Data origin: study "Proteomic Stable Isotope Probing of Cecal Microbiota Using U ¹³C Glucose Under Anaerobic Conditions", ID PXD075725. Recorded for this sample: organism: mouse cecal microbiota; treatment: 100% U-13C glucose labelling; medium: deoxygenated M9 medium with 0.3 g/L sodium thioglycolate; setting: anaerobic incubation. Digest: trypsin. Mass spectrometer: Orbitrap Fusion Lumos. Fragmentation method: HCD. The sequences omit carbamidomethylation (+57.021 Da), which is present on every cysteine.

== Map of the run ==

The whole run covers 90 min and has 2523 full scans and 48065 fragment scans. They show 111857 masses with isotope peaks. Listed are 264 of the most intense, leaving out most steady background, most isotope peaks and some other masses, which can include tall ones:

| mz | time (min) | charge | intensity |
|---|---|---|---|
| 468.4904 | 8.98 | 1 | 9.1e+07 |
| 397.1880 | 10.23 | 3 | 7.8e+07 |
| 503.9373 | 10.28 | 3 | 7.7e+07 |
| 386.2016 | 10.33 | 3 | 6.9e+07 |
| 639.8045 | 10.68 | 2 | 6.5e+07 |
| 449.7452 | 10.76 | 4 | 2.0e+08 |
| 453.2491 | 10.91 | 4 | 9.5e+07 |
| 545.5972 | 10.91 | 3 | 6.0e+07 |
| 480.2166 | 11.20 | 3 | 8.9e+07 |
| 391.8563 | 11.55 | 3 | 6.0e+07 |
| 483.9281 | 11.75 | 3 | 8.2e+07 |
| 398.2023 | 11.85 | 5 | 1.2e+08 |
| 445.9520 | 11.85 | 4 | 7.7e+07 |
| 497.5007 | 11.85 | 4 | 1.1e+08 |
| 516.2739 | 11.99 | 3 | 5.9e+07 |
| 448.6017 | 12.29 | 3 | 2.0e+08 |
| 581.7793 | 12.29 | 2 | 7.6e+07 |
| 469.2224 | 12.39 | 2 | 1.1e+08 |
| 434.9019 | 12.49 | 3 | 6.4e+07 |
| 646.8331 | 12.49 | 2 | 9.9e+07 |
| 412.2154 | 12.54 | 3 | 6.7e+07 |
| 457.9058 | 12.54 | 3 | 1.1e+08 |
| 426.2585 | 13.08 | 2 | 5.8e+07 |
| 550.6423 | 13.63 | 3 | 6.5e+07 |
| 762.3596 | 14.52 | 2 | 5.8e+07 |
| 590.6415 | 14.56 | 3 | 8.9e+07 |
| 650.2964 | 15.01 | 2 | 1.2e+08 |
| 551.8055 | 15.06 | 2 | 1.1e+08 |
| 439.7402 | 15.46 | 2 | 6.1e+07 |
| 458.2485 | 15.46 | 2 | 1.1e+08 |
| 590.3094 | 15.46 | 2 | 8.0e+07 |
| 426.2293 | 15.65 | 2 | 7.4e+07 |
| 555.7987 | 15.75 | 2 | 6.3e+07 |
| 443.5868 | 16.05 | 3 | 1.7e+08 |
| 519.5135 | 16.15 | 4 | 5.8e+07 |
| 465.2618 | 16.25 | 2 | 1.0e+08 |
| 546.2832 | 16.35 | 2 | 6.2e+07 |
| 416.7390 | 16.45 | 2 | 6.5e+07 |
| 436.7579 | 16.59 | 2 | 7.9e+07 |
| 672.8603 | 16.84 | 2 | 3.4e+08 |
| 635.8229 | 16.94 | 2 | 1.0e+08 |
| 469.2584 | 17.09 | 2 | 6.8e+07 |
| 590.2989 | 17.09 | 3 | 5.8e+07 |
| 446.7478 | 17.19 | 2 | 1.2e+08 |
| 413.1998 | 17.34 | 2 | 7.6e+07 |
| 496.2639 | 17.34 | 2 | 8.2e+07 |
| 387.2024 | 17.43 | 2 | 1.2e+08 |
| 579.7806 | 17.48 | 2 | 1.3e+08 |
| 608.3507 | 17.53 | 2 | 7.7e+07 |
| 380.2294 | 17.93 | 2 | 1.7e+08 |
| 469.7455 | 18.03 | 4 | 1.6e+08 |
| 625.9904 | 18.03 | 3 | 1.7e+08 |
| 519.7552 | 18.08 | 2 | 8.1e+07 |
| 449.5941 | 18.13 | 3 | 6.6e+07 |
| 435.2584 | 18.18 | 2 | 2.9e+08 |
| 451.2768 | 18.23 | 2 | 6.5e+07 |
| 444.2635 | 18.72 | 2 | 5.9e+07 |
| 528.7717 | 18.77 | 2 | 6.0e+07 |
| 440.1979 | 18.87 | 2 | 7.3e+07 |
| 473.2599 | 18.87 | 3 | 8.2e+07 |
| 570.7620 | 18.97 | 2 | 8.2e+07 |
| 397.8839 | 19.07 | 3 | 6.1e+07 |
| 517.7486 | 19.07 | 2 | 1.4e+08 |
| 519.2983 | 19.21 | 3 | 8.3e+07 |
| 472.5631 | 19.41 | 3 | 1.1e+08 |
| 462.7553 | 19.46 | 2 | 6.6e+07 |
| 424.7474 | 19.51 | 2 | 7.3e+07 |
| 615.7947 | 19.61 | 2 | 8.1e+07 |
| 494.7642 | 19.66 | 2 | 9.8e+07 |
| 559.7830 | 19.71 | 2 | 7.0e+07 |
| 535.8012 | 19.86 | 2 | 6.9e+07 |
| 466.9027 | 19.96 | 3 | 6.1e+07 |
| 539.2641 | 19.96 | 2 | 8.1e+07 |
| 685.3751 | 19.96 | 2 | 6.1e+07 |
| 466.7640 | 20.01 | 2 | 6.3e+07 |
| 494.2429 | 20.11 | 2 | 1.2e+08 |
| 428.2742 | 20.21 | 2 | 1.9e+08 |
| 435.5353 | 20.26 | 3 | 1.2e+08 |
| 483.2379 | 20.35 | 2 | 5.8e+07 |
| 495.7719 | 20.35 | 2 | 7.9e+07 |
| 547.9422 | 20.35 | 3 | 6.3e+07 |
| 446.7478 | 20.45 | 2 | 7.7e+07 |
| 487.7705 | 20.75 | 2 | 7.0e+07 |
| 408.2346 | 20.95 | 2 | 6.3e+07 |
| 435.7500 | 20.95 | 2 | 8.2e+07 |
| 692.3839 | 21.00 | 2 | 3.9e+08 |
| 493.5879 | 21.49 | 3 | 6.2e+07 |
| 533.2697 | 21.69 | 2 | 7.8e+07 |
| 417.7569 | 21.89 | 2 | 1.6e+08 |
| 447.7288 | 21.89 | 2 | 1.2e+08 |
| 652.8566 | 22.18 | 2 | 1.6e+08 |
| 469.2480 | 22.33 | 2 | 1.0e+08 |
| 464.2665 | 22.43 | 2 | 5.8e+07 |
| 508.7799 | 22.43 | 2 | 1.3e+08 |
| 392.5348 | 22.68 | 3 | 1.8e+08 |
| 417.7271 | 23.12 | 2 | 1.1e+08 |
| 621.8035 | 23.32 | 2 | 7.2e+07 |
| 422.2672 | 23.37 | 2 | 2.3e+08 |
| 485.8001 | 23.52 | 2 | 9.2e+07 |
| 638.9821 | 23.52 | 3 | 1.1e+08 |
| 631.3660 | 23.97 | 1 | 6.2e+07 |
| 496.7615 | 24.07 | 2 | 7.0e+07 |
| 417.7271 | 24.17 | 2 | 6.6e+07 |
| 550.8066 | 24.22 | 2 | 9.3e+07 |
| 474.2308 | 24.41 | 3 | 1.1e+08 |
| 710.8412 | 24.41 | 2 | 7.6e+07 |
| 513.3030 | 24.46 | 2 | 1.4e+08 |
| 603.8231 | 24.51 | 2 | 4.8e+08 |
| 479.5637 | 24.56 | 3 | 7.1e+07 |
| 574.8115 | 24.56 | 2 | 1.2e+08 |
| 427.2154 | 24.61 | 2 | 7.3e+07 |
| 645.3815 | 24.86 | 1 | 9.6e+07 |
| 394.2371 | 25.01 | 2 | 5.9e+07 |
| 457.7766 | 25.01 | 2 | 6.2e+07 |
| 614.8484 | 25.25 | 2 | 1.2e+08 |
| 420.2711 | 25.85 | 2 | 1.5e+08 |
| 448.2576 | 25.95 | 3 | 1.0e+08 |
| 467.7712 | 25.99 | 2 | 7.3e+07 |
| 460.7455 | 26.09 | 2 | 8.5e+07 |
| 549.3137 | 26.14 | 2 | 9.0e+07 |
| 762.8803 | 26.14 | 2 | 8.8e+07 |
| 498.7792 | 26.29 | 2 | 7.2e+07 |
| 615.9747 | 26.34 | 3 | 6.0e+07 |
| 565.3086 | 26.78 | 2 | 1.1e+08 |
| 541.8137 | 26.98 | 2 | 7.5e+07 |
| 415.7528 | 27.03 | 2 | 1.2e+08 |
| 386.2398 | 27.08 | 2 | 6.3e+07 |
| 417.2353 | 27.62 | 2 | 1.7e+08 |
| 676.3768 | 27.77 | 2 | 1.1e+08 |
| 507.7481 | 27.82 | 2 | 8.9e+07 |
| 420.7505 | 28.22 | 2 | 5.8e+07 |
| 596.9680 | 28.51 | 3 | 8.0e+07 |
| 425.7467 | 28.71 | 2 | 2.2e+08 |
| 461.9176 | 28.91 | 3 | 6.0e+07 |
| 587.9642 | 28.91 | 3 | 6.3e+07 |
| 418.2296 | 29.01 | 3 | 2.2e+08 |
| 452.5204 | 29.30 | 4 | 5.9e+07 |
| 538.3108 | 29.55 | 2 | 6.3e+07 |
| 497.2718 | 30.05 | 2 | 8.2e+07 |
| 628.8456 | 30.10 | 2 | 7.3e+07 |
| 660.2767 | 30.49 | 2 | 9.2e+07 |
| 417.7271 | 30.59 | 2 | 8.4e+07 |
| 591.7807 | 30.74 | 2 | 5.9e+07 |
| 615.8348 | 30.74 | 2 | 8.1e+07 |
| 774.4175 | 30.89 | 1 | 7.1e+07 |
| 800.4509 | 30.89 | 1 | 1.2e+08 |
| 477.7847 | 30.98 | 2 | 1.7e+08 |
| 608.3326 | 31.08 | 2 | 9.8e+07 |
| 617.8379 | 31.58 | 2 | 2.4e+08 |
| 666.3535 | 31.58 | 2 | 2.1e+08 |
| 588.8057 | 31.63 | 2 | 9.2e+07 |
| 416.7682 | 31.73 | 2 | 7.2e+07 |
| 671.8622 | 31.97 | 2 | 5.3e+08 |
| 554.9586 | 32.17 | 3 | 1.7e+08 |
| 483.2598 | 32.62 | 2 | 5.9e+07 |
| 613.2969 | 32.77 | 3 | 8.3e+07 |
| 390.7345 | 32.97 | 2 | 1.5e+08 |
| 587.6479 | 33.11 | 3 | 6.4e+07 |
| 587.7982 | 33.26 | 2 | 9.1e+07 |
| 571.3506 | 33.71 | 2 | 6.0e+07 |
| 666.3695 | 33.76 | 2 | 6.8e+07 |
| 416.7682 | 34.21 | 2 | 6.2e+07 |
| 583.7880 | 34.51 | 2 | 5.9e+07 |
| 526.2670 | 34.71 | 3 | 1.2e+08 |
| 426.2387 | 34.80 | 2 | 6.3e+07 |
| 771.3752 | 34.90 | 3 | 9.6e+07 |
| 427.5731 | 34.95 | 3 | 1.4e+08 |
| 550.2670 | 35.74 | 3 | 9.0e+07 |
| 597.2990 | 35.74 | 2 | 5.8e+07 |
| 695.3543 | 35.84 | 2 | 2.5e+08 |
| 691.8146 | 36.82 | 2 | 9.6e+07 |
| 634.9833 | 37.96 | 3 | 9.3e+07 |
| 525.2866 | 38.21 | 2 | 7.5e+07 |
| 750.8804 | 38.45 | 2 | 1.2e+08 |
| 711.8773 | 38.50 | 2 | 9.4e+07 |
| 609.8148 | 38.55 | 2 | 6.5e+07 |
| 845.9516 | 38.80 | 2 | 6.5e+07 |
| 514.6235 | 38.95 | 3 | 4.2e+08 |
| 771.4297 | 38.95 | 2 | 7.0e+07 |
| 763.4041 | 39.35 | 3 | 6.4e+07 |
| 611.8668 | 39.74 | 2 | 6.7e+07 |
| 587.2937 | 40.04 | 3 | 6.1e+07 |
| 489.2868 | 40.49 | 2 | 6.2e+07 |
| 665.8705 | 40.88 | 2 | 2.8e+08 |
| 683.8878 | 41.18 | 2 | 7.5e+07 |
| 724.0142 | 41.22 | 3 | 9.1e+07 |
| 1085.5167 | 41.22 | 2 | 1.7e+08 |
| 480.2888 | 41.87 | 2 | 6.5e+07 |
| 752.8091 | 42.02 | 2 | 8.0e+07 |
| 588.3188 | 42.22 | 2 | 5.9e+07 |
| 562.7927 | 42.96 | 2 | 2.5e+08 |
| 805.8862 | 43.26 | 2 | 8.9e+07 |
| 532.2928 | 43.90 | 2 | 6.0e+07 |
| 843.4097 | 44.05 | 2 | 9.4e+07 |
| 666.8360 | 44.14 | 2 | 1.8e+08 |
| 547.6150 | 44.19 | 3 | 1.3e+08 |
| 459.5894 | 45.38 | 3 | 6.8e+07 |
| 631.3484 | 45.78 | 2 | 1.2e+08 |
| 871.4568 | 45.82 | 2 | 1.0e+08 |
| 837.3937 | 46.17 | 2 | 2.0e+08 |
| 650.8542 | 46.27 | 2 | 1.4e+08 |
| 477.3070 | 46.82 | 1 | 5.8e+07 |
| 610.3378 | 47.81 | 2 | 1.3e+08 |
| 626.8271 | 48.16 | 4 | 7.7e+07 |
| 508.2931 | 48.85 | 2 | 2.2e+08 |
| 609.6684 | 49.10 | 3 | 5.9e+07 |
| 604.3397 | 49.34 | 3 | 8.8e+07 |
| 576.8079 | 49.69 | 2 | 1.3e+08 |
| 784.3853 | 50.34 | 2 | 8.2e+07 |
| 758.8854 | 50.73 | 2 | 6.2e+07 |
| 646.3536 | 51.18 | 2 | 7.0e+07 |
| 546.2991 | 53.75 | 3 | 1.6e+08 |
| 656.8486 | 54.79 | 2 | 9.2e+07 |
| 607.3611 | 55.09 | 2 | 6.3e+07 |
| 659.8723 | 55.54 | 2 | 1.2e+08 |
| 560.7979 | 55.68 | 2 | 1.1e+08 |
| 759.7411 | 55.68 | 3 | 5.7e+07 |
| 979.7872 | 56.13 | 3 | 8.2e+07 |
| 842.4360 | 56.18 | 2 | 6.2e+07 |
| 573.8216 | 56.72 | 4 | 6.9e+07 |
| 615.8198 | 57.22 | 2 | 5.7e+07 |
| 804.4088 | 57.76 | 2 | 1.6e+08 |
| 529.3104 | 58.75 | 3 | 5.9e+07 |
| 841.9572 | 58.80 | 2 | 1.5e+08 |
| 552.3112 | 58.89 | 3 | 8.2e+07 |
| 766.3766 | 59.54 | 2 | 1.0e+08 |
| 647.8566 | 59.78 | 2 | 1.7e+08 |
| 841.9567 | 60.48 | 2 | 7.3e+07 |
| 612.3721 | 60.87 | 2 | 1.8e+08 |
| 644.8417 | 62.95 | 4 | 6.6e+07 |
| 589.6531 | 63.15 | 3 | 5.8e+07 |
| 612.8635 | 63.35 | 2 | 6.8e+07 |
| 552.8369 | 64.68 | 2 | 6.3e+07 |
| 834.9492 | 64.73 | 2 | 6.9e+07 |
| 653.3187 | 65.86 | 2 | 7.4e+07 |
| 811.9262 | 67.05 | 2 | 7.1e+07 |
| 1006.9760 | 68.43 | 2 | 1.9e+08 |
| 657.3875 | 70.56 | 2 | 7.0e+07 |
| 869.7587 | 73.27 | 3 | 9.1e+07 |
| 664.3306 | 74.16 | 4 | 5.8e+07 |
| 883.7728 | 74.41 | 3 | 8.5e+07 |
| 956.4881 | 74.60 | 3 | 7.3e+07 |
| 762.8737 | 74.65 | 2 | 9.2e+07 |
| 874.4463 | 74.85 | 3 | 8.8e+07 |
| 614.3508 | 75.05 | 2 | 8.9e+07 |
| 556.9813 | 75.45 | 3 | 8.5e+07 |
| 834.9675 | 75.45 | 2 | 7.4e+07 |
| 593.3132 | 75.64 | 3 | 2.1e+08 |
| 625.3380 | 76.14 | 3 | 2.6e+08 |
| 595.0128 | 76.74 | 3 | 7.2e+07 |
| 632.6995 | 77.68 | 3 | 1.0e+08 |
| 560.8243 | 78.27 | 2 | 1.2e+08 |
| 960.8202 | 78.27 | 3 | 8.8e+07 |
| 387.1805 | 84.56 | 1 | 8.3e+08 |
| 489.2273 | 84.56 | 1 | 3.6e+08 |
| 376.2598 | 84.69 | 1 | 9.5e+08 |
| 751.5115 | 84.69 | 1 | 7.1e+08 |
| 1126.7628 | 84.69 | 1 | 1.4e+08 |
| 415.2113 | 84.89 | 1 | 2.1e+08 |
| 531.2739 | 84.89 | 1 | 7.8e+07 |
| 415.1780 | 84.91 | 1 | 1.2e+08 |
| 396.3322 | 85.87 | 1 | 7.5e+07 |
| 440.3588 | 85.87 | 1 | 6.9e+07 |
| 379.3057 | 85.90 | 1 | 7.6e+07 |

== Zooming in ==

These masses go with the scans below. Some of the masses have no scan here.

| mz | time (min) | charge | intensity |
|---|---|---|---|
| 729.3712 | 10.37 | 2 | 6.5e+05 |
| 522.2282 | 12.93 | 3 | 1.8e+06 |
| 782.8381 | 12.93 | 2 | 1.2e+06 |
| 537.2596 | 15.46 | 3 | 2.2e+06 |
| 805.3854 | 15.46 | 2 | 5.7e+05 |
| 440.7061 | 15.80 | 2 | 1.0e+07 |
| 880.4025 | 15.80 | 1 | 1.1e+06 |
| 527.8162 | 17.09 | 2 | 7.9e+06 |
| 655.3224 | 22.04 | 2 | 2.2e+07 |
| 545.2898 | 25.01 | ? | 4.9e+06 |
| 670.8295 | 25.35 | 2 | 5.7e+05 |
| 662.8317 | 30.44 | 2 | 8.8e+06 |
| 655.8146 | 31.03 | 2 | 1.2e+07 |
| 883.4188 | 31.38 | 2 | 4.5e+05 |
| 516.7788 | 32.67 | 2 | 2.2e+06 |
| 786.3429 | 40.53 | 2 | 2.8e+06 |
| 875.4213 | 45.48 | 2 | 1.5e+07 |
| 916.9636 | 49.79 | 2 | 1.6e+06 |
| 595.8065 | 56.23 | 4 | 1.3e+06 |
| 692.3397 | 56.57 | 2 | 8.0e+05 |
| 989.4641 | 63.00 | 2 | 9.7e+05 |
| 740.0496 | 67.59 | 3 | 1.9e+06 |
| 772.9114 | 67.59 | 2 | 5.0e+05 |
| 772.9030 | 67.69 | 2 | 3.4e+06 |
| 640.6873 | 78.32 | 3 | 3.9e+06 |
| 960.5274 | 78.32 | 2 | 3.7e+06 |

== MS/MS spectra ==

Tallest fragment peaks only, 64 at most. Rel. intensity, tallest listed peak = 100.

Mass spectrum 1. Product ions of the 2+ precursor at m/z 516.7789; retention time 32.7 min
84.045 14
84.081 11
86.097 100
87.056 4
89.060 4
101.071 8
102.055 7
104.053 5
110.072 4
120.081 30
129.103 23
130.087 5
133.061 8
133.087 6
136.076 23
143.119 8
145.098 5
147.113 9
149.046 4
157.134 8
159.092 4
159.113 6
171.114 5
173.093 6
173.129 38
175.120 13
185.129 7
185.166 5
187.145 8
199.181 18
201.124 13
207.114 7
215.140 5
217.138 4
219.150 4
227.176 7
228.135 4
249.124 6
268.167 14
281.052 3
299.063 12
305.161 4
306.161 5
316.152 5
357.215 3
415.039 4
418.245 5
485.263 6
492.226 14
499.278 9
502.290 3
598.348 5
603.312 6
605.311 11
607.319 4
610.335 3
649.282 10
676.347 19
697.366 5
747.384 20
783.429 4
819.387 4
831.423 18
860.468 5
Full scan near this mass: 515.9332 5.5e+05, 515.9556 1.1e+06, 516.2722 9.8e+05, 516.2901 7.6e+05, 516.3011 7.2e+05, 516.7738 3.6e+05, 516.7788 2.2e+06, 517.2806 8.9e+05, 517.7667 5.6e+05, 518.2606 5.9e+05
Putative peptide: ATIAALGEMR (prob. 0.99)
Ion assignments: y_1 (175.120) | y_2 (306.161) | y_4 (492.226) | y_5 (605.311) | y_6 (676.347) | y_7 (747.384) | y_8 (860.468) | b_2 (173.093) | b_4 (357.215) | b_3-18 (268.167) | a_2 (145.098) | imm. E-18 (84.045) | imm. L/I (86.097) | imm. E (102.055) | imm. M (104.053)
Likely co-fragmented peptide: RWAALQGISEEER, 3+, precursor 515.60. Ions: b_4 (485.263) | b_5 (598.348) | y_5 (649.282) | b_7 (783.429) | y_7 (819.387)

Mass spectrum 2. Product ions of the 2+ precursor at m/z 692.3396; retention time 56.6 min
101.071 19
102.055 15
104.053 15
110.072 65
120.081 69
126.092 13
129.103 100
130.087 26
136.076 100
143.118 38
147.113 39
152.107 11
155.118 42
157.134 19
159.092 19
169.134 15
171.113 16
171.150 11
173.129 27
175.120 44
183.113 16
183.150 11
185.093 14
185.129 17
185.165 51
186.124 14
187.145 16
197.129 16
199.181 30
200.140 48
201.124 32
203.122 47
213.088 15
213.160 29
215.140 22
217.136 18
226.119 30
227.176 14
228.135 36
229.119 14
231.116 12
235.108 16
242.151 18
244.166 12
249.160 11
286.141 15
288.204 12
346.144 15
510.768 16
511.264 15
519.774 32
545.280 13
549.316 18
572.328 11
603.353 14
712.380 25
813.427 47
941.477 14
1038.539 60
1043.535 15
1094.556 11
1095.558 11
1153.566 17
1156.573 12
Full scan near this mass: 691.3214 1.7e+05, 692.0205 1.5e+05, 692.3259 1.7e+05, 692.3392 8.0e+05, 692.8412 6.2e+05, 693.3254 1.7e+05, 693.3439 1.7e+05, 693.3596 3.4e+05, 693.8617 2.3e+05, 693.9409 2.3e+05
Putative peptide: VMDPQTYFNLR (prob. 0.99)
Ion assignments: y_1 (175.120) | y_2 (288.204) | y_4 (549.316) | y_5 (712.380) | y_6 (813.427) | y_8 (1038.539) | y_8^2 (519.774) | y_9 (1153.566) | b_2 (231.116) | b_3 (346.144) | y_8-18^2 (510.768) | y_8-17^2 (511.264) | a_2 (203.122) | imm. Q (101.071) | imm. M (104.053) | imm. F (120.081) | imm. Y (136.076)

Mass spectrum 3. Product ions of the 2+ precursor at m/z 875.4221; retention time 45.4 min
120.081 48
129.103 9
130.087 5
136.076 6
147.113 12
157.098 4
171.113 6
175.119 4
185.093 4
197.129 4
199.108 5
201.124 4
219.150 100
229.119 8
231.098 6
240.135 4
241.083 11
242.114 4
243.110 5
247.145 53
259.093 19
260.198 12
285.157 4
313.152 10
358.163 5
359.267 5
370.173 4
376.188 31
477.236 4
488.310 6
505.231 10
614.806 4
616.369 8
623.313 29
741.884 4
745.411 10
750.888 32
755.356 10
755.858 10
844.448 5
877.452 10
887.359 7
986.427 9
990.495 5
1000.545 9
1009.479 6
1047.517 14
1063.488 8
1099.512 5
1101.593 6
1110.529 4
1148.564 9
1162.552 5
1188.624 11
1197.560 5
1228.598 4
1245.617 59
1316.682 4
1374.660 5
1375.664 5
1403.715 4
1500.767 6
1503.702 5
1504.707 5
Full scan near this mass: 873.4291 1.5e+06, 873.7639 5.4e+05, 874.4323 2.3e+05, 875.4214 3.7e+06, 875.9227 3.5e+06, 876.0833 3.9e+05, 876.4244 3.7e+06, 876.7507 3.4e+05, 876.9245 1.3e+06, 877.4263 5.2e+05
Putative peptide: FVEEPTGNMEQEVLK (prob. 0.99)
Ion assignments: y_1 (147.113) | y_2 (260.198) | y_3 (359.267) | y_4 (488.310) | y_5 (616.369) | y_6 (745.411) | y_8 (990.495) | y_9 (1047.517) | y_10 (1148.564) | y_11 (1245.617) | y_11^2 (623.313) | y_12 (1374.660) | y_13 (1503.702) | b_2 (247.145) | b_3 (376.188) | b_4 (505.231) | y_1-18 (129.103) | y_1-17 (130.087) | y_11-17 (1228.598) | y_11-17^2 (614.806) | a_2 (219.150) | a_4 (477.236) | int(PT-28) (171.113) | int(PT) (199.108) | int(VE-28) (201.124) | int(VE) (229.119) | int(EE-28) (231.098) | int(EE-18) (241.083) | int(EE) (259.093) | int(VEE) (358.163) | int(PTGN) (370.173) | imm. F (120.081) | y_12+i (1375.664) | y_13+i (1504.707)

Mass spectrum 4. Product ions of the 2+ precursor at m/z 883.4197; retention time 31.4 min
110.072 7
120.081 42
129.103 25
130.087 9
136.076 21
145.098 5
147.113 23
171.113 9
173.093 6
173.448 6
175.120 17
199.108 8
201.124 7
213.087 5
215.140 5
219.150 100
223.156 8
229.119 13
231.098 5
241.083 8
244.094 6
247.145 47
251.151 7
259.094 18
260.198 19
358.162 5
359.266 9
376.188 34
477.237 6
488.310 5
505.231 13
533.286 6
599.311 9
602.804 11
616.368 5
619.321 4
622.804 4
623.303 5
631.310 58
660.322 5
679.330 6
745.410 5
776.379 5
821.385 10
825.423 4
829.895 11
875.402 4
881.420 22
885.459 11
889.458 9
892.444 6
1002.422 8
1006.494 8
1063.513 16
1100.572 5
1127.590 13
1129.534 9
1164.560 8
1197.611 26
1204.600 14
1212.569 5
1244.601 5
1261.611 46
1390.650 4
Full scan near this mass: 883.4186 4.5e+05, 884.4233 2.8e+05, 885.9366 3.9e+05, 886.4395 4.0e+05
Compared with scan 3, the neutral mass is about 16.00 Da heavier. Shared peaks include scan 3's b_3, b_4, y_1, y_2, y_3, y_4, y_5 and y_6. Moved by the same mass, divided by the ion's charge: that scan's y_8 to 1006.494, y_9 to 1063.513, y_10 to 1164.560, y_11 to 1261.611, y_11^2 to 631.310.
Putative peptide: FVEEPTGNM(ox)EQEVLK (prob. 0.99)
Ion assignments: y_1 (147.113) | y_2 (260.198) | y_3 (359.266) | y_4 (488.310) | y_5 (616.368) | y_6 (745.410) | y_7 (892.444) | y_8 (1006.494) | y_9 (1063.513) | y_10 (1164.560) | y_11 (1261.611) | y_11^2 (631.310) | y_12 (1390.650) | b_2 (247.145) | b_3 (376.188) | b_4 (505.231) | y_1-18 (129.103) | y_1-17 (130.087) | y_11-64 (1197.611) | y_11-64^2 (599.311) | a_2 (219.150) | a_4 (477.237) | int(PT-28) (171.113) | int(PT) (199.108) | int(VE-28) (201.124) | int(VE) (229.119) | int(EE-28) (231.098) | int(EE-18) (241.083) | int(EE) (259.094) | int(VEE) (358.162) | imm. F (120.081)

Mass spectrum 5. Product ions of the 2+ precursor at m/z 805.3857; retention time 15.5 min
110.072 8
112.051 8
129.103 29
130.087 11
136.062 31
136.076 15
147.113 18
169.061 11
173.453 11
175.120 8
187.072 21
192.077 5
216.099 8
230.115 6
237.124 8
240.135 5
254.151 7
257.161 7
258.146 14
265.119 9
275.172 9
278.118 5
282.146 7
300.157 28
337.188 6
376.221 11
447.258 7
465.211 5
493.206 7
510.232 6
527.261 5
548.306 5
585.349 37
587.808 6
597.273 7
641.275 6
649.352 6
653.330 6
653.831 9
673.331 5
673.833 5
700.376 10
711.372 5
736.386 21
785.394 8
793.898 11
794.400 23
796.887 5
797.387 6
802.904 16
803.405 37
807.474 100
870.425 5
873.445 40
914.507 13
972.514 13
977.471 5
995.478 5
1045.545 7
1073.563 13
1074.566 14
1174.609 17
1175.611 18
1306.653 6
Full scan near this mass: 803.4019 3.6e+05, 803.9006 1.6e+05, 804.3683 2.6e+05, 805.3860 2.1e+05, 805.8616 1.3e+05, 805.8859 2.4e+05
Putative peptide: YTGDQMTLDGPQRK (prob. 0.85); YTGDQMTLDGPRQK (prob. 0.05)
The order of two neighbouring residues is in doubt.
Ion assignments (first sequence): y_1 (147.113) | y_5 (585.349) | y_6 (700.376) | y_8 (914.507) | y_9 (1045.545) | y_12^2 (673.331) | b_2 (265.119) | y_1-18 (129.103) | y_1-17 (130.087) | a_2 (237.124) | imm. Y (136.076) | y_12^2+i (673.833)

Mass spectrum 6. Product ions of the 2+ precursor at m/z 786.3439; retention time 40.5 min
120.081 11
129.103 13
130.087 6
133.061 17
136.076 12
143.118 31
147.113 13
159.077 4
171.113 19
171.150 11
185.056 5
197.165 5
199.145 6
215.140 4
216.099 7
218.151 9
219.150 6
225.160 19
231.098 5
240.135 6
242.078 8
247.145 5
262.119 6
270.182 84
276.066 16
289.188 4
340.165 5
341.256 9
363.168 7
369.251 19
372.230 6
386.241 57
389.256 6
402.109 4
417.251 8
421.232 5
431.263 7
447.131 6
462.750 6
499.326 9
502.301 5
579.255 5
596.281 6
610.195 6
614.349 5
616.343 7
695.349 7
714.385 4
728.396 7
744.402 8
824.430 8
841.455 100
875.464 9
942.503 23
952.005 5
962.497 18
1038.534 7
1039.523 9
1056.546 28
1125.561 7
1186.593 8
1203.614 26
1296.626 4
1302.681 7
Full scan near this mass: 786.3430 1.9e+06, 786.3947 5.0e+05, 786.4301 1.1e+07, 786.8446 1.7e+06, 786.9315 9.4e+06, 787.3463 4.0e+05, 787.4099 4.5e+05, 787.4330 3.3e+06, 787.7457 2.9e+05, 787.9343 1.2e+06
Putative peptide: DCGNYSFNDLPAAK (prob. 0.99)
Ion assignments: y_1 (147.113) | y_2 (218.151) | y_3 (289.188) | y_4 (386.241) | y_5 (499.326) | y_6 (614.349) | y_7 (728.396) | y_8 (875.464) | y_9 (962.497) | y_10 (1125.561) | y_12 (1296.626) | b_2 (276.066) | b_4 (447.131) | b_5 (610.195) | y_1-18 (129.103) | y_1-17 (130.087) | int(PAA) (240.135) | imm. F (120.081) | imm. Y (136.076)
Likely co-fragmented peptide: GIVVFNTPGANANAVK, 2+, precursor 786.43. Ions: b_2 (171.113) | b_3 (270.182) | b_4 (369.251) | y_4 (431.263) | y_5 (502.301) | y_6 (616.343) | y_8 (744.402) | y_9 (841.455) | y_10 (942.503) | y_11 (1056.546) | y_12 (1203.614) | y_13 (1302.681)

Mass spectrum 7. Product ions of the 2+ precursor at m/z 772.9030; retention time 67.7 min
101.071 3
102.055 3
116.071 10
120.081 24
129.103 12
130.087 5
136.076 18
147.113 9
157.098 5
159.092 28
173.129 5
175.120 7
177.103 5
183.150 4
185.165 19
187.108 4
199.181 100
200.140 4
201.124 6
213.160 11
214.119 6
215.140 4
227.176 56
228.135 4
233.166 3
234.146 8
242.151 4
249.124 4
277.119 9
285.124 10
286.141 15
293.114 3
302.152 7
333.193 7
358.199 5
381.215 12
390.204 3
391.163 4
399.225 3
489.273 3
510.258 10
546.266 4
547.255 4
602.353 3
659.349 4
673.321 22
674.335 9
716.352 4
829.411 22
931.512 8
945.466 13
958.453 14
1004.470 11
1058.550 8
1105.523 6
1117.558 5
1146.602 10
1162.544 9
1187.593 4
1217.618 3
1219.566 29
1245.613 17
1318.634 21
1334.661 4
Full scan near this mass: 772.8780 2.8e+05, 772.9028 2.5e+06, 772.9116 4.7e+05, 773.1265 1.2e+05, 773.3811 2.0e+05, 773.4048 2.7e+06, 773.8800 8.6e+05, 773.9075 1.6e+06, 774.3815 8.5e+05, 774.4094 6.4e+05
Putative peptide: LIVGGFEGVYEFSK (prob. 0.99)
Ion assignments: y_1 (147.113) | y_2 (234.146) | y_3 (381.215) | y_4 (510.258) | y_5 (673.321) | y_7 (829.411) | y_8 (958.453) | y_9 (1105.523) | y_10 (1162.544) | y_11 (1219.566) | y_12 (1318.634) | b_2 (227.176) | y_1-18 (129.103) | y_1-17 (130.087) | a_2 (199.181) | int(VG) (157.098) | int(IV-28) (185.165) | int(IV) (213.160) | int(VGG) (214.119) | int(FE-28) (249.124) | int(FE) (277.119) | int(EGV) (286.141) | int(YE) (293.114) | int(GGFE) (391.163) | imm. E (102.055) | imm. F (120.081) | imm. Y (136.076)

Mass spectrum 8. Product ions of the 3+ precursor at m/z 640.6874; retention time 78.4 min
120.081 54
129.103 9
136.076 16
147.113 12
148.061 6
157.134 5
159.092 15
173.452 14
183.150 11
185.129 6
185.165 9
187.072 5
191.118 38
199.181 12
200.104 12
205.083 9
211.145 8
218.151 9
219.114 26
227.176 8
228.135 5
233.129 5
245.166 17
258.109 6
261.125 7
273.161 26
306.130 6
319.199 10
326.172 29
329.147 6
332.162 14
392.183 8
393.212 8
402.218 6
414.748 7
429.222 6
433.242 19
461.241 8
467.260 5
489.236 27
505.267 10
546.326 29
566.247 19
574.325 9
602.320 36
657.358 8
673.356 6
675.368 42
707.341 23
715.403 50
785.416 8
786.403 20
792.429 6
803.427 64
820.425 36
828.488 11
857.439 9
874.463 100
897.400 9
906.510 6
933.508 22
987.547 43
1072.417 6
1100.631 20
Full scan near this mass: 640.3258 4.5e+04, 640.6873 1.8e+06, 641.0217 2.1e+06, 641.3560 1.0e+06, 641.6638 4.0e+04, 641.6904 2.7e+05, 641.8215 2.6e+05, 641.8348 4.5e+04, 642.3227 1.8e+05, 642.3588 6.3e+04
Putative peptide: FAPIDYILIAQELNTAK (prob. 0.99)
Ion assignments: y_1 (147.113) | y_2 (218.151) | y_3 (319.199) | y_4 (433.242) | y_5 (546.326) | y_6 (675.368) | y_7 (803.427) | y_7^2 (402.218) | y_8 (874.463) | y_9 (987.547) | y_10 (1100.631) | b_2 (219.114) | b_6 (707.341) | b_7 (820.425) | b_8 (933.508) | y_1-18 (129.103) | y_6-18 (657.358) | y_7-18 (785.416) | y_7-17 (786.403) | y_7-18^2 (393.212) | y_8-17 (857.439) | y_8-17^2 (429.222) | a_2 (191.118) | a_7 (792.429) | int(IA-28) (157.134) | int(PI-28) (183.150) | int(IA) (185.129) | int(IL-28) (199.181) | int(AQ) (200.104) | int(PI) (211.145) | int(IL) (227.176) | int(LN) (228.135) | int(QE) (258.109) | int(PID) (326.172) | int(AQE) (329.147) | int(IDY) (392.183) | int(PIDY) (489.236) | int(IDYI) (505.267) | int(PIDYI) (602.320) | int(PIDYIL) (715.403) | imm. F (120.081) | imm. Y (136.076)

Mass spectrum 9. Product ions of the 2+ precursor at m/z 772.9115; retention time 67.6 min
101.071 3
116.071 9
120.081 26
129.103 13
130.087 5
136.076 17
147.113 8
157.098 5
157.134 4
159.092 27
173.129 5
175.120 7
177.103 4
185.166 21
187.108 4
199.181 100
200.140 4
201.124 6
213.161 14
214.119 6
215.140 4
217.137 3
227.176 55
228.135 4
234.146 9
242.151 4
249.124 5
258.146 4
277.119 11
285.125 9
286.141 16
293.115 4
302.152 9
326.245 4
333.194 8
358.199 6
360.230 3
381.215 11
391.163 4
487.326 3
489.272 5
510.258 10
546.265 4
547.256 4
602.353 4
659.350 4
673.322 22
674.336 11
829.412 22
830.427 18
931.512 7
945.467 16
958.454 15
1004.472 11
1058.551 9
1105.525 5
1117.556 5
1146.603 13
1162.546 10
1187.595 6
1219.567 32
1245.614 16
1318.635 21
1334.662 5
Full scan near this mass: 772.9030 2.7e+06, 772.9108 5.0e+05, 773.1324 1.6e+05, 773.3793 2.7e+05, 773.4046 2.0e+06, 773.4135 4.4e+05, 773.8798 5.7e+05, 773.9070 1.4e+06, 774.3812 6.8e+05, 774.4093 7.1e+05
The same precursor as scan 7 and at about the same time. The peaks in common include scan 7's y_4, y_5, y_7, y_8, y_9, y_10, y_11 and y_12.
Putative peptide: LIVGGFEGVYEFSK (prob. 0.90)
Ion assignments: y_1 (147.113) | y_2 (234.146) | y_3 (381.215) | y_4 (510.258) | y_5 (673.322) | y_7 (829.412) | y_8 (958.454) | y_9 (1105.525) | y_10 (1162.546) | y_11 (1219.567) | y_12 (1318.635) | b_2 (227.176) | b_3 (326.245) | y_1-18 (129.103) | y_1-17 (130.087) | a_2 (199.181) | int(VG) (157.098) | int(IV-28) (185.166) | int(IV) (213.161) | int(VGG) (214.119) | int(FE-28) (249.124) | int(FE) (277.119) | int(EGV) (286.141) | int(YE) (293.115) | int(GGFE) (391.163) | imm. F (120.081) | imm. Y (136.076)

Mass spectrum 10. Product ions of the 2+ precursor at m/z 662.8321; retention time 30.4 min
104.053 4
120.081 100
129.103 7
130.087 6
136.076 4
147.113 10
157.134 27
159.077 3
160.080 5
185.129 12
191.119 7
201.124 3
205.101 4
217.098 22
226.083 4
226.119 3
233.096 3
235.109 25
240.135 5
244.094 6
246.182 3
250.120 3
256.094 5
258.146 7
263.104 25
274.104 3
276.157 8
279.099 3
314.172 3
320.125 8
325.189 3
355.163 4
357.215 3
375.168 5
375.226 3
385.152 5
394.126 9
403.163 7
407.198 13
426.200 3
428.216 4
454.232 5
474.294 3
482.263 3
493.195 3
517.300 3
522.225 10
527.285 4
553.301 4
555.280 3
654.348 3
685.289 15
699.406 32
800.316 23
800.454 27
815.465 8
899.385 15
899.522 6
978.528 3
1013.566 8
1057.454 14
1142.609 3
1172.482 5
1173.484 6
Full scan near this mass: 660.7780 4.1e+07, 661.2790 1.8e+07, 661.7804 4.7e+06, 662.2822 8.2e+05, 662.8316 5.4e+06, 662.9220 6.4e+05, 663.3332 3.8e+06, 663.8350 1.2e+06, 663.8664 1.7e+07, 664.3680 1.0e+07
Putative peptide: MTNYGLQLQEK (prob. 0.90)
Ion assignments: y_1 (147.113) | y_2 (276.157) | y_4 (517.300) | y_7 (815.465) | y_8 (978.528) | b_2 (233.096) | y_1-18 (129.103) | y_1-17 (130.087) | y_2-18 (258.146) | a_2 (205.101) | imm. M (104.053) | imm. Y (136.076)

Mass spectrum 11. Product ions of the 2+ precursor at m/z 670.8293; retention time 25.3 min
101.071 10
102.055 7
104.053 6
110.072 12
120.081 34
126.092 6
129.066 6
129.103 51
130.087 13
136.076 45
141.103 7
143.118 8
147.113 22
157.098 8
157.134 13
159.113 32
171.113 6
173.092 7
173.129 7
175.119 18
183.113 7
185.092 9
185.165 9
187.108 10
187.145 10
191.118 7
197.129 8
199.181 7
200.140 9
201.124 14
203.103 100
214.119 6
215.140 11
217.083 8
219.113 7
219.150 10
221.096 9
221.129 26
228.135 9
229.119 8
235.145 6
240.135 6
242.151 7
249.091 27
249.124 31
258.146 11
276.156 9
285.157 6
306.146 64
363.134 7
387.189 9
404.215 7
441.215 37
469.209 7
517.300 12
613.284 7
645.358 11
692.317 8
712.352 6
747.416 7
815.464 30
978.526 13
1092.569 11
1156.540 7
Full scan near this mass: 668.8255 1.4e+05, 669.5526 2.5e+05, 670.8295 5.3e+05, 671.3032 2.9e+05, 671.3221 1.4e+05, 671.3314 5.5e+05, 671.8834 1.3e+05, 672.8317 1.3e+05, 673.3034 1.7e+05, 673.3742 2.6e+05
Relative to scan 10, this peptide measures about 15.99 Da heavier. Shared peaks include scan 10's y_1, y_2, y_4, y_7 and y_8. Shifted by that mass: scan 10's b_2 to 249.091.
Putative peptide: M(ox)TNYGLQLQEK (prob. 0.99)
Ion assignments: y_1 (147.113) | y_2 (276.156) | y_3 (404.215) | y_4 (517.300) | y_5 (645.358) | y_7 (815.464) | y_8 (978.526) | y_9 (1092.569) | b_2 (249.091) | b_3 (363.134) | y_1-18 (129.103) | y_1-17 (130.087) | y_2-18 (258.146) | y_3-17 (387.189) | b_2-64 (185.092) | a_2 (221.096) | imm. Q (101.071) | imm. E (102.055) | imm. M (104.053) | imm. Y (136.076)

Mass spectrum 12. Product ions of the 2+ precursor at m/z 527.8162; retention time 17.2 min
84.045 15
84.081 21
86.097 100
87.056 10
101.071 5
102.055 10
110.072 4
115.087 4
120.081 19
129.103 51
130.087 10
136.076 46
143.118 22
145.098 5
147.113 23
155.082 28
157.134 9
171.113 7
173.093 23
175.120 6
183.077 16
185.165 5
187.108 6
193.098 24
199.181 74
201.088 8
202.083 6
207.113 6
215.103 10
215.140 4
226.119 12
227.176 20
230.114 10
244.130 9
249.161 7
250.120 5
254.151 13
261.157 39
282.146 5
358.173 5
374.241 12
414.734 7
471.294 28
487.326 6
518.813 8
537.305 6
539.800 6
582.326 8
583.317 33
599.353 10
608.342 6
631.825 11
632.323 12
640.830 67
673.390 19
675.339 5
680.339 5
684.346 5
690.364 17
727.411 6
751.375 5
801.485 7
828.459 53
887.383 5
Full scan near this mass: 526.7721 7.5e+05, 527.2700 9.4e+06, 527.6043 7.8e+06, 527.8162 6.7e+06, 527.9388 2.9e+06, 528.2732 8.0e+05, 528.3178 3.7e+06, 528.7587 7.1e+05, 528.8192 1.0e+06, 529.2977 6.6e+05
Putative peptide: LITQQPLGGK (prob. 0.99)
Ion assignments: y_1 (147.113) | y_3 (261.157) | y_4 (374.241) | y_5 (471.294) | y_6 (599.353) | y_7 (727.411) | y_8 (828.459) | y_8^2 (414.734) | b_2 (227.176) | y_1-18 (129.103) | y_1-17 (130.087) | y_2-17 (187.108) | y_3-17 (244.130) | y_6-17 (582.326) | a_2 (199.181) | precursor-18^2 (518.813) | int(TQQ) (358.173) | imm. Q-17 (84.045) | imm. K-17 (84.081) | imm. L/I (86.097) | imm. Q (101.071)

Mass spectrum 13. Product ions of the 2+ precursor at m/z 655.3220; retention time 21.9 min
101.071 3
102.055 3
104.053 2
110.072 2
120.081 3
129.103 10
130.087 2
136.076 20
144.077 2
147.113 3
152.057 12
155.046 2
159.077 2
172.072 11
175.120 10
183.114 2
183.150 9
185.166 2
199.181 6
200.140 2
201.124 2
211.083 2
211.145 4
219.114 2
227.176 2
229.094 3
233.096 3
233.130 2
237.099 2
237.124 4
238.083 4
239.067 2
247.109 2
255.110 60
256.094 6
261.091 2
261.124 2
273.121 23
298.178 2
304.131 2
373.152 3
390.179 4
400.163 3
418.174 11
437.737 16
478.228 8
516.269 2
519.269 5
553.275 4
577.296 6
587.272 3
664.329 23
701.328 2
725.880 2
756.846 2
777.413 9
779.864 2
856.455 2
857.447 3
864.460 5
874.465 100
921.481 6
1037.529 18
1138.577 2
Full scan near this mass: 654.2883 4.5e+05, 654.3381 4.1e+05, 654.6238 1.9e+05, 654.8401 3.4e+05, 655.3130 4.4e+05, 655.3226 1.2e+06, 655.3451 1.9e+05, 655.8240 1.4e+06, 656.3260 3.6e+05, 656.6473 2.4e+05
Putative peptide: NGTYPISVSSER (prob. 0.99)
Ion assignments: y_1 (175.120) | y_4 (478.228) | y_5 (577.296) | y_6 (664.329) | y_7 (777.413) | y_8 (874.465) | y_8^2 (437.737) | y_9 (1037.529) | y_9^2 (519.269) | y_10 (1138.577) | b_2 (172.072) | b_3 (273.121) | y_8-18 (856.455) | y_8-17 (857.447) | b_2-17 (155.046) | b_3-18 (255.110) | b_3-17 (256.094) | b_4-18 (418.174) | a_2 (144.077) | int(GT) (159.077) | int(IS-18) (183.114) | int(PI-28) (183.150) | int(IS) (201.124) | int(PI) (211.145) | int(YP-28) (233.130) | int(YP) (261.124) | int(PIS) (298.178) | imm. E (102.055) | imm. Y (136.076)

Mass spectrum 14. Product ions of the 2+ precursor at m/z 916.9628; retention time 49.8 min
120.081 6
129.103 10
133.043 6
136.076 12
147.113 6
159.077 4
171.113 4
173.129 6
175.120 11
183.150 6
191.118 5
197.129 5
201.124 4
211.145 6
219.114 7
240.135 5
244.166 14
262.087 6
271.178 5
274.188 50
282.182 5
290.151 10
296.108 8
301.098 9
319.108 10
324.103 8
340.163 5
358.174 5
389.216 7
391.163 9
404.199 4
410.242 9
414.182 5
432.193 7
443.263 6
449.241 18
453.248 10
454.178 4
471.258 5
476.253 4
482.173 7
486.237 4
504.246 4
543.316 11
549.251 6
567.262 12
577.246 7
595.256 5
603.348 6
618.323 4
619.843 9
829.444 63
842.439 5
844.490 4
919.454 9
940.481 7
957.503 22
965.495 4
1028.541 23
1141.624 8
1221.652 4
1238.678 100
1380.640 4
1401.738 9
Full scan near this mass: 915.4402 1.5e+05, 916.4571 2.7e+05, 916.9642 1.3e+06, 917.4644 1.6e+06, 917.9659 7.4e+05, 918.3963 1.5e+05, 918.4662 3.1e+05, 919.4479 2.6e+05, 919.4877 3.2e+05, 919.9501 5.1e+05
Putative peptide: IGTCYPLAQPETIDVR (prob. 0.99)
Ion assignments: y_1 (175.120) | y_2 (274.188) | y_3 (389.216) | y_5 (603.348) | y_7 (829.444) | y_8 (957.503) | y_9 (1028.541) | y_10 (1141.624) | y_11 (1238.678) | y_11^2 (619.843) | y_12 (1401.738) | b_2 (171.113) | b_4 (432.193) | b_5 (595.256) | y_8-17 (940.481) | y_11-17 (1221.652) | b_4-18 (414.182) | b_5-18 (577.246) | a_3 (244.166) | a_4 (404.199) | a_5 (567.262) | int(GT) (159.077) | int(PL-28) (183.150) | int(PL) (211.145) | int(TC) (262.087) | int(PLA) (282.182) | int(CY-28) (296.108) | int(GTC-18) (301.098) | int(GTC) (319.108) | int(CY) (324.103) | int(PLAQ) (410.242) | int(GTCY) (482.173) | imm. C(cam) (133.043) | imm. Y (136.076)

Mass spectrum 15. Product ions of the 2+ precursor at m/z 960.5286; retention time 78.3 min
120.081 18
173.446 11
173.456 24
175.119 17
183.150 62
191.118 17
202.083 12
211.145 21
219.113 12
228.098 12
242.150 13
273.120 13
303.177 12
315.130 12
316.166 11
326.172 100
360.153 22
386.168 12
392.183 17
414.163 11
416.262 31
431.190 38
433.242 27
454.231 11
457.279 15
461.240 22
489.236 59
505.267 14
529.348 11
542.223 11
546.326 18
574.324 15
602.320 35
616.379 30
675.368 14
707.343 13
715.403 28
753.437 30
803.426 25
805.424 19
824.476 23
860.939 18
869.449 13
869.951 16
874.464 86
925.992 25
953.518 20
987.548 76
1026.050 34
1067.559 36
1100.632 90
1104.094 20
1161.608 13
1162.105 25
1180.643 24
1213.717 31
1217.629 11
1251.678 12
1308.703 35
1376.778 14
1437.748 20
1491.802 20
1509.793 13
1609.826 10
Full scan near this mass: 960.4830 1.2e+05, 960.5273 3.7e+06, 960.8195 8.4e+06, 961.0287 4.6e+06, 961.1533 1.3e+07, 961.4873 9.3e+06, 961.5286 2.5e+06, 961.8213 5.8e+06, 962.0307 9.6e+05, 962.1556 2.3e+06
The same neutral mass as scan 8, at another charge and at about the same time. The peaks in common include that scan's b_6, y_4, y_5, y_6, y_7, y_8, y_9 and y_10.
Putative peptide: FAPIDYILIAQELNTAK (prob. 0.99)
Ion assignments: y_4 (433.242) | y_5 (546.326) | y_6 (675.368) | y_7 (803.426) | y_8 (874.464) | y_9 (987.548) | y_10 (1100.632) | y_11 (1213.717) | y_12 (1376.778) | y_13 (1491.802) | b_2 (219.113) | b_3 (316.166) | b_6 (707.343) | a_2 (191.118) | int(PID) (326.172) | int(IDY) (392.183) | int(PIDY) (489.236) | int(IDYI) (505.267) | int(PIDYI) (602.320) | int(PIDYIL) (715.403) | imm. F (120.081)

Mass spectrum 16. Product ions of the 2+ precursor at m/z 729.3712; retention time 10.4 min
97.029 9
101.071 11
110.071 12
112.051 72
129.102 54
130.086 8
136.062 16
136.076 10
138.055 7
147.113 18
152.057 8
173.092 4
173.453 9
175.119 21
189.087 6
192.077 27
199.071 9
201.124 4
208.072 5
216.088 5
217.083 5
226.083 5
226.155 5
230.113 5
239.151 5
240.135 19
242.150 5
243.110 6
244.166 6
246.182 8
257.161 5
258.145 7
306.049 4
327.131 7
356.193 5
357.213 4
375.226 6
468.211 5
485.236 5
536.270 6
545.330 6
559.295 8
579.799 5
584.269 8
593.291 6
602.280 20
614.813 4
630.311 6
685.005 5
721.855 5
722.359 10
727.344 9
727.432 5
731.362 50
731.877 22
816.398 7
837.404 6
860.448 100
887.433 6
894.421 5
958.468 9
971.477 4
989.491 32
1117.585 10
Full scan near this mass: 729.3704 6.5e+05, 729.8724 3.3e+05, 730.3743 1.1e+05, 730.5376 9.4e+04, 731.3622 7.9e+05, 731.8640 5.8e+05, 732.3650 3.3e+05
Putative peptide: KEEIAASASNPGAGR (prob. 0.90)
Ion assignments: y_1 (175.119) | y_9 (816.398) | y_11 (958.468) | b_2 (258.145) | b_9 (887.433) | b_2-18 (240.135)

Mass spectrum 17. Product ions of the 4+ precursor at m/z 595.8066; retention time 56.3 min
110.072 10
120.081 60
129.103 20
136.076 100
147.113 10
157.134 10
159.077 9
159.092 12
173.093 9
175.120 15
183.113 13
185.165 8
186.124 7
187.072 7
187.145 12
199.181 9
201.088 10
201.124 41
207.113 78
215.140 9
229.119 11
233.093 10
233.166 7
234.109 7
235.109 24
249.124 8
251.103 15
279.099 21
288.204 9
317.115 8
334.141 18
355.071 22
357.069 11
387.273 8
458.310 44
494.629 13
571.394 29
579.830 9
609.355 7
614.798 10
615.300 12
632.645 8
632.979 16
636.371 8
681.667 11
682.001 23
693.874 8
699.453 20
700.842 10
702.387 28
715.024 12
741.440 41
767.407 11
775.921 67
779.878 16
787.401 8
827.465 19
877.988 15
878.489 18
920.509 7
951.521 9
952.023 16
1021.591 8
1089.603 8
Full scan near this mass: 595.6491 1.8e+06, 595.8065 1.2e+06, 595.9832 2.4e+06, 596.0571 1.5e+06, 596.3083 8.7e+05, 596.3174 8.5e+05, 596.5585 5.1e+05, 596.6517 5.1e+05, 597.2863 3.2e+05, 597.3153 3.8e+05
Putative peptide: YDAEFTGDPLLHHANQGLILR (prob. 0.98)
Ion assignments: y_1 (175.120) | y_2 (288.204) | y_5 (571.394) | y_6 (699.453) | y_9 (1021.591) | y_10^2 (579.830) | y_11^2 (636.371) | y_13^2 (741.440) | y_13^3 (494.629) | y_15^2 (827.465) | y_16^2 (877.988) | y_17^2 (951.521) | b_2 (279.099) | a_2 (251.103) | imm. H (110.072) | imm. F (120.081) | imm. Y (136.076) | y_16^2+i (878.489) | y_17^2+i (952.023)

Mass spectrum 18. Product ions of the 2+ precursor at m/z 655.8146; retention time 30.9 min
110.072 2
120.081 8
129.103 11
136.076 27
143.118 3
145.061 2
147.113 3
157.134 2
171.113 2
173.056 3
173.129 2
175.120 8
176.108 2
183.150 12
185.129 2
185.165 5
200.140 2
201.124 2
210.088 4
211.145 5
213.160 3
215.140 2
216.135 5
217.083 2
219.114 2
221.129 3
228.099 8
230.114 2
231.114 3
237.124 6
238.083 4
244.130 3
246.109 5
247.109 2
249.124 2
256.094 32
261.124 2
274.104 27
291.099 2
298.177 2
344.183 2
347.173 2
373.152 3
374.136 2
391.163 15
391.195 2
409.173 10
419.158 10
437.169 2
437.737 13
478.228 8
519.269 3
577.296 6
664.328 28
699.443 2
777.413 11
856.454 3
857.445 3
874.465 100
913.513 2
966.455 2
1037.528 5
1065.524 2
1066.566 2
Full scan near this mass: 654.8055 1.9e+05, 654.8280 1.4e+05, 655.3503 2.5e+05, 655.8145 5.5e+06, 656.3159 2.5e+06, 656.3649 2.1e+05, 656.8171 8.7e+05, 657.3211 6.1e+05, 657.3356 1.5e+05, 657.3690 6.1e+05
Compared with scan 13, the neutral mass is about 0.99 Da heavier. The peaks in common include scan 13's y_4, y_5, y_6, y_7, y_8, y_8^2, y_9 and y_9^2. Moved by the same mass: that scan's b_2 to 173.056, b_3 to 274.104.
Putative peptide: N(deam)GTYPISVSSER (prob. 0.98)
Ion assignments: y_1 (175.120) | y_3 (391.195) | y_4 (478.228) | y_5 (577.296) | y_6 (664.328) | y_7 (777.413) | y_8 (874.465) | y_8^2 (437.737) | y_9 (1037.528) | y_9^2 (519.269) | b_2 (173.056) | b_3 (274.104) | b_4 (437.169) | y_8-18 (856.454) | y_8-17 (857.445) | b_3-18 (256.094) | b_4-18 (419.158) | a_2 (145.061) | a_3 (246.109) | a_4 (409.173) | int(IS-28) (173.129) | int(PI-28) (183.150) | int(IS) (201.124) | int(PI) (211.145) | int(SE) (217.083) | int(YP) (261.124) | int(PIS) (298.177) | imm. Y (136.076)

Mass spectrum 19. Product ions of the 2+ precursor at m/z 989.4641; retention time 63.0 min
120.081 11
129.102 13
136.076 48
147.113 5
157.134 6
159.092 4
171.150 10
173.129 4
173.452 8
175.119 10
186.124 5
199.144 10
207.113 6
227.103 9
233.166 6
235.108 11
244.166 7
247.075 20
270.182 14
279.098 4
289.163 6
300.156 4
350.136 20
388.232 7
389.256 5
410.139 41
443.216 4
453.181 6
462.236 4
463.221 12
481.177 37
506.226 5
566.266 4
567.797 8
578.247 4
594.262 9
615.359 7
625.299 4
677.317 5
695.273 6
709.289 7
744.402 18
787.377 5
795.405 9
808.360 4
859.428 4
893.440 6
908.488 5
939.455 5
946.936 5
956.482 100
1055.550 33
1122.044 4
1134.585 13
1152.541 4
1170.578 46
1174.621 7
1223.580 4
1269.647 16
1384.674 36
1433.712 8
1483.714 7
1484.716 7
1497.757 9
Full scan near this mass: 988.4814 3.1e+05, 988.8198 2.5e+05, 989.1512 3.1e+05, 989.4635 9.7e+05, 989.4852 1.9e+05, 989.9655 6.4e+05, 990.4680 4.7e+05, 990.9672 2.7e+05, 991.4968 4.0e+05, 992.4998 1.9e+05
Putative peptide: MDYAIDVDVPDENIVNR (prob. 0.99)
Ion assignments: y_1 (175.119) | y_2 (289.163) | y_3 (388.232) | y_5 (615.359) | y_6 (744.402) | y_7 (859.428) | y_8 (956.482) | y_9 (1055.550) | y_10 (1170.578) | y_11 (1269.647) | y_12 (1384.674) | y_13 (1497.757) | b_2 (247.075) | b_3 (410.139) | b_4 (481.177) | b_5 (594.262) | b_6 (709.289) | b_7 (808.360) | y_8-17 (939.455) | a_4 (453.181) | a_5 (566.266) | int(YA-28) (207.113) | int(YA) (235.108) | int(DY) (279.098) | int(AID) (300.156) | int(DYA) (350.136) | int(IDVD) (443.216) | int(DYAI) (463.221) | imm. Y (136.076)

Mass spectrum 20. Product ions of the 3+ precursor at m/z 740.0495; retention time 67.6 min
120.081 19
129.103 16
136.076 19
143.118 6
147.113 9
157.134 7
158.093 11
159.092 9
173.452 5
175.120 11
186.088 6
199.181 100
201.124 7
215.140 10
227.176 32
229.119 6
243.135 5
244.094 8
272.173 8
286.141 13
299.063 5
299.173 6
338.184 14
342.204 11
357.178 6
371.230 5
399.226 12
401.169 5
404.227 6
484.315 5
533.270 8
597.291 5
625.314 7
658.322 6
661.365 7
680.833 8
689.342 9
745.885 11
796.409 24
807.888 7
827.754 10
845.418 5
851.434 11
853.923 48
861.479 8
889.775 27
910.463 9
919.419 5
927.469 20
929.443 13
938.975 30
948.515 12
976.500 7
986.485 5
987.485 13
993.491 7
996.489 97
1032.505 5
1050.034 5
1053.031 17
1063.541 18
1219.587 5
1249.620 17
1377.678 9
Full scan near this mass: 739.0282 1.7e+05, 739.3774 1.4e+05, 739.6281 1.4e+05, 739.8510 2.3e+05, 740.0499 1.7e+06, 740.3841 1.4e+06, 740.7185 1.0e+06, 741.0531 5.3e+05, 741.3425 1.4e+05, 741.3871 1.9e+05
Putative peptide: LLDGLDTLQWSDSLKETQR (prob. 0.99)
Ion assignments: y_1 (175.120) | y_3 (404.227) | y_4 (533.270) | y_5 (661.365) | y_7 (861.479) | y_8 (976.500) | y_9 (1063.541) | y_10 (1249.620) | y_10^2 (625.314) | y_11 (1377.678) | y_11^2 (689.342) | y_12^2 (745.885) | y_13^2 (796.409) | y_14^2 (853.923) | y_15^2 (910.463) | y_16^2 (938.975) | y_17^2 (996.489) | y_18^2 (1053.031) | b_2 (227.176) | b_3 (342.204) | b_4 (399.226) | y_1-17 (158.093) | y_11-17^2 (680.833) | y_14-17^2 (845.418) | y_17-18^2 (987.485) | a_2 (199.181) | a_4 (371.230) | int(SL) (201.124) | int(TL) (215.140) | int(LD) (229.119) | int(LDG) (286.141) | int(DGLD) (401.169) | imm. W (159.092)

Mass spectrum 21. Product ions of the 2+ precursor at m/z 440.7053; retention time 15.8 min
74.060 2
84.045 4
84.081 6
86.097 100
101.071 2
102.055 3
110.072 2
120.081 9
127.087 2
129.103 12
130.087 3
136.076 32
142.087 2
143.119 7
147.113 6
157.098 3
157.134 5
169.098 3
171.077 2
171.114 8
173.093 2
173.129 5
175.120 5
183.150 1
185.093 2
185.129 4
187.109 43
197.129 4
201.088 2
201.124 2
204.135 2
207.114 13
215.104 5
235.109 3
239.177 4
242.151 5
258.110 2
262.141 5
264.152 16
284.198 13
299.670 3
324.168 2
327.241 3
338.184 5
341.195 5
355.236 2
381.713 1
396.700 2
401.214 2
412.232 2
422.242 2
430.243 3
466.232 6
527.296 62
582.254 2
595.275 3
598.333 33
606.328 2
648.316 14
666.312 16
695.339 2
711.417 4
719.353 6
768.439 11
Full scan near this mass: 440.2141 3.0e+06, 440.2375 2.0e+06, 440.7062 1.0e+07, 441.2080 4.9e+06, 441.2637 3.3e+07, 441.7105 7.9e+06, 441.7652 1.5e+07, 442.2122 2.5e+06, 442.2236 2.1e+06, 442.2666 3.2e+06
Putative peptide: DVAEGFDK (prob. 0.99)
Ion assignments: y_1 (147.113) | y_2 (262.141) | y_4 (466.232) | y_5 (595.275) | y_6 (666.312) | b_2 (215.104) | y_1-18 (129.103) | y_1-17 (130.087) | a_2 (187.109) | imm. E-18 (84.045) | imm. K-17 (84.081) | imm. E (102.055) | imm. F (120.081)

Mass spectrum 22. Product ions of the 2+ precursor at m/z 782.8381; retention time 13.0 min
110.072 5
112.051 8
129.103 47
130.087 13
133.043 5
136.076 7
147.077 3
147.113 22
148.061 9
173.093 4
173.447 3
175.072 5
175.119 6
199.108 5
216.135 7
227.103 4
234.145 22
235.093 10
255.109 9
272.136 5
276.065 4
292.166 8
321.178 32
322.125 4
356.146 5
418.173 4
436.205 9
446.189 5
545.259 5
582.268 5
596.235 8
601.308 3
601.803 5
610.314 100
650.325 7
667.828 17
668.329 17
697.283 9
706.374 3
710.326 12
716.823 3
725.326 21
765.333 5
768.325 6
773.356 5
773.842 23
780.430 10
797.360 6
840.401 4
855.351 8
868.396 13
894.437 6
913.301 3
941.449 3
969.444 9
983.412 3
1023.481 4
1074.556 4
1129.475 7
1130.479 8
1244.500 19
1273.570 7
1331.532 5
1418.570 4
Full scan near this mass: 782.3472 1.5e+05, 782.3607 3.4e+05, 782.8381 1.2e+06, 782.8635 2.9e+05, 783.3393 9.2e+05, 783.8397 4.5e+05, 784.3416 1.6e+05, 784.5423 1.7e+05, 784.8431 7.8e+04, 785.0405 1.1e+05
Putative peptide: DRYFQSATCDSSK (prob. 0.99)
Ion assignments: y_1 (147.113) | y_2 (234.145) | y_3 (321.178) | y_4 (436.205) | y_5 (596.235) | y_6 (697.283) | y_7 (768.325) | y_8 (855.351) | y_9 (983.412) | y_10 (1130.479) | y_12^2 (725.326) | b_2 (272.136) | b_4 (582.268) | b_5 (710.326) | b_6 (797.360) | b_7 (868.396) | b_8 (969.444) | b_9 (1129.475) | b_10 (1244.500) | b_11 (1331.532) | b_12 (1418.570) | y_1-18 (129.103) | y_1-17 (130.087) | y_2-18 (216.135) | b_2-17 (255.109) | b_3-17 (418.173) | a_7 (840.401) | a_8 (941.449) | precursor-18^2 (773.842) | int(SS-28) (147.077) | int(AT) (173.093) | int(SS) (175.072) | int(CD) (276.065) | imm. C(cam) (133.043) | imm. Y (136.076)

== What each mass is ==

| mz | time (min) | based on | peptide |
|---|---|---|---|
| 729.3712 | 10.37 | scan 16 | KEEIAASASNPGAGR |
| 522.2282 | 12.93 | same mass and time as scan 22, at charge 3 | DRYFQSATCDSSK |
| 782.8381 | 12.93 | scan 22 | DRYFQSATCDSSK |
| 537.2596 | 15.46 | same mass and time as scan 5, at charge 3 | YTGDQMTLDGPQRK |
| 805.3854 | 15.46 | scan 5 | YTGDQMTLDGPQRK |
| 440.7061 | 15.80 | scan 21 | DVAEGFDK |
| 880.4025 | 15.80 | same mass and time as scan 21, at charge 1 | DVAEGFDK |
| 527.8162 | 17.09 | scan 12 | LITQQPLGGK |
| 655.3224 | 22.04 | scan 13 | NGTYPISVSSER |
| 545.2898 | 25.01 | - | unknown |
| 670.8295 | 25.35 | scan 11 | M(ox)TNYGLQLQEK |
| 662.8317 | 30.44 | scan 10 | MTNYGLQLQEK |
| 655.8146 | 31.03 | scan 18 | N(deam)GTYPISVSSER |
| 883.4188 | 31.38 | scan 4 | FVEEPTGNM(ox)EQEVLK |
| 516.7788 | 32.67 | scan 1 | ATIAALGEMR |
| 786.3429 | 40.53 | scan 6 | DCGNYSFNDLPAAK |
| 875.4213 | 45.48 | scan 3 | FVEEPTGNMEQEVLK |
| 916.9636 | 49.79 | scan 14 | IGTCYPLAQPETIDVR |
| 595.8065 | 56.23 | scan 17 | YDAEFTGDPLLHHANQGLILR |
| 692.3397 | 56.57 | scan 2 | VMDPQTYFNLR |
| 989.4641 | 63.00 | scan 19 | MDYAIDVDVPDENIVNR |
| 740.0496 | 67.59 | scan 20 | LLDGLDTLQWSDSLKETQR |
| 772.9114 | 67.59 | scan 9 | LIVGGFEGVYEFSK |
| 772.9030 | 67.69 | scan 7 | LIVGGFEGVYEFSK |
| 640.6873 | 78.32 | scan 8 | FAPIDYILIAQELNTAK |
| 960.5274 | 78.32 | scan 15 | FAPIDYILIAQELNTAK |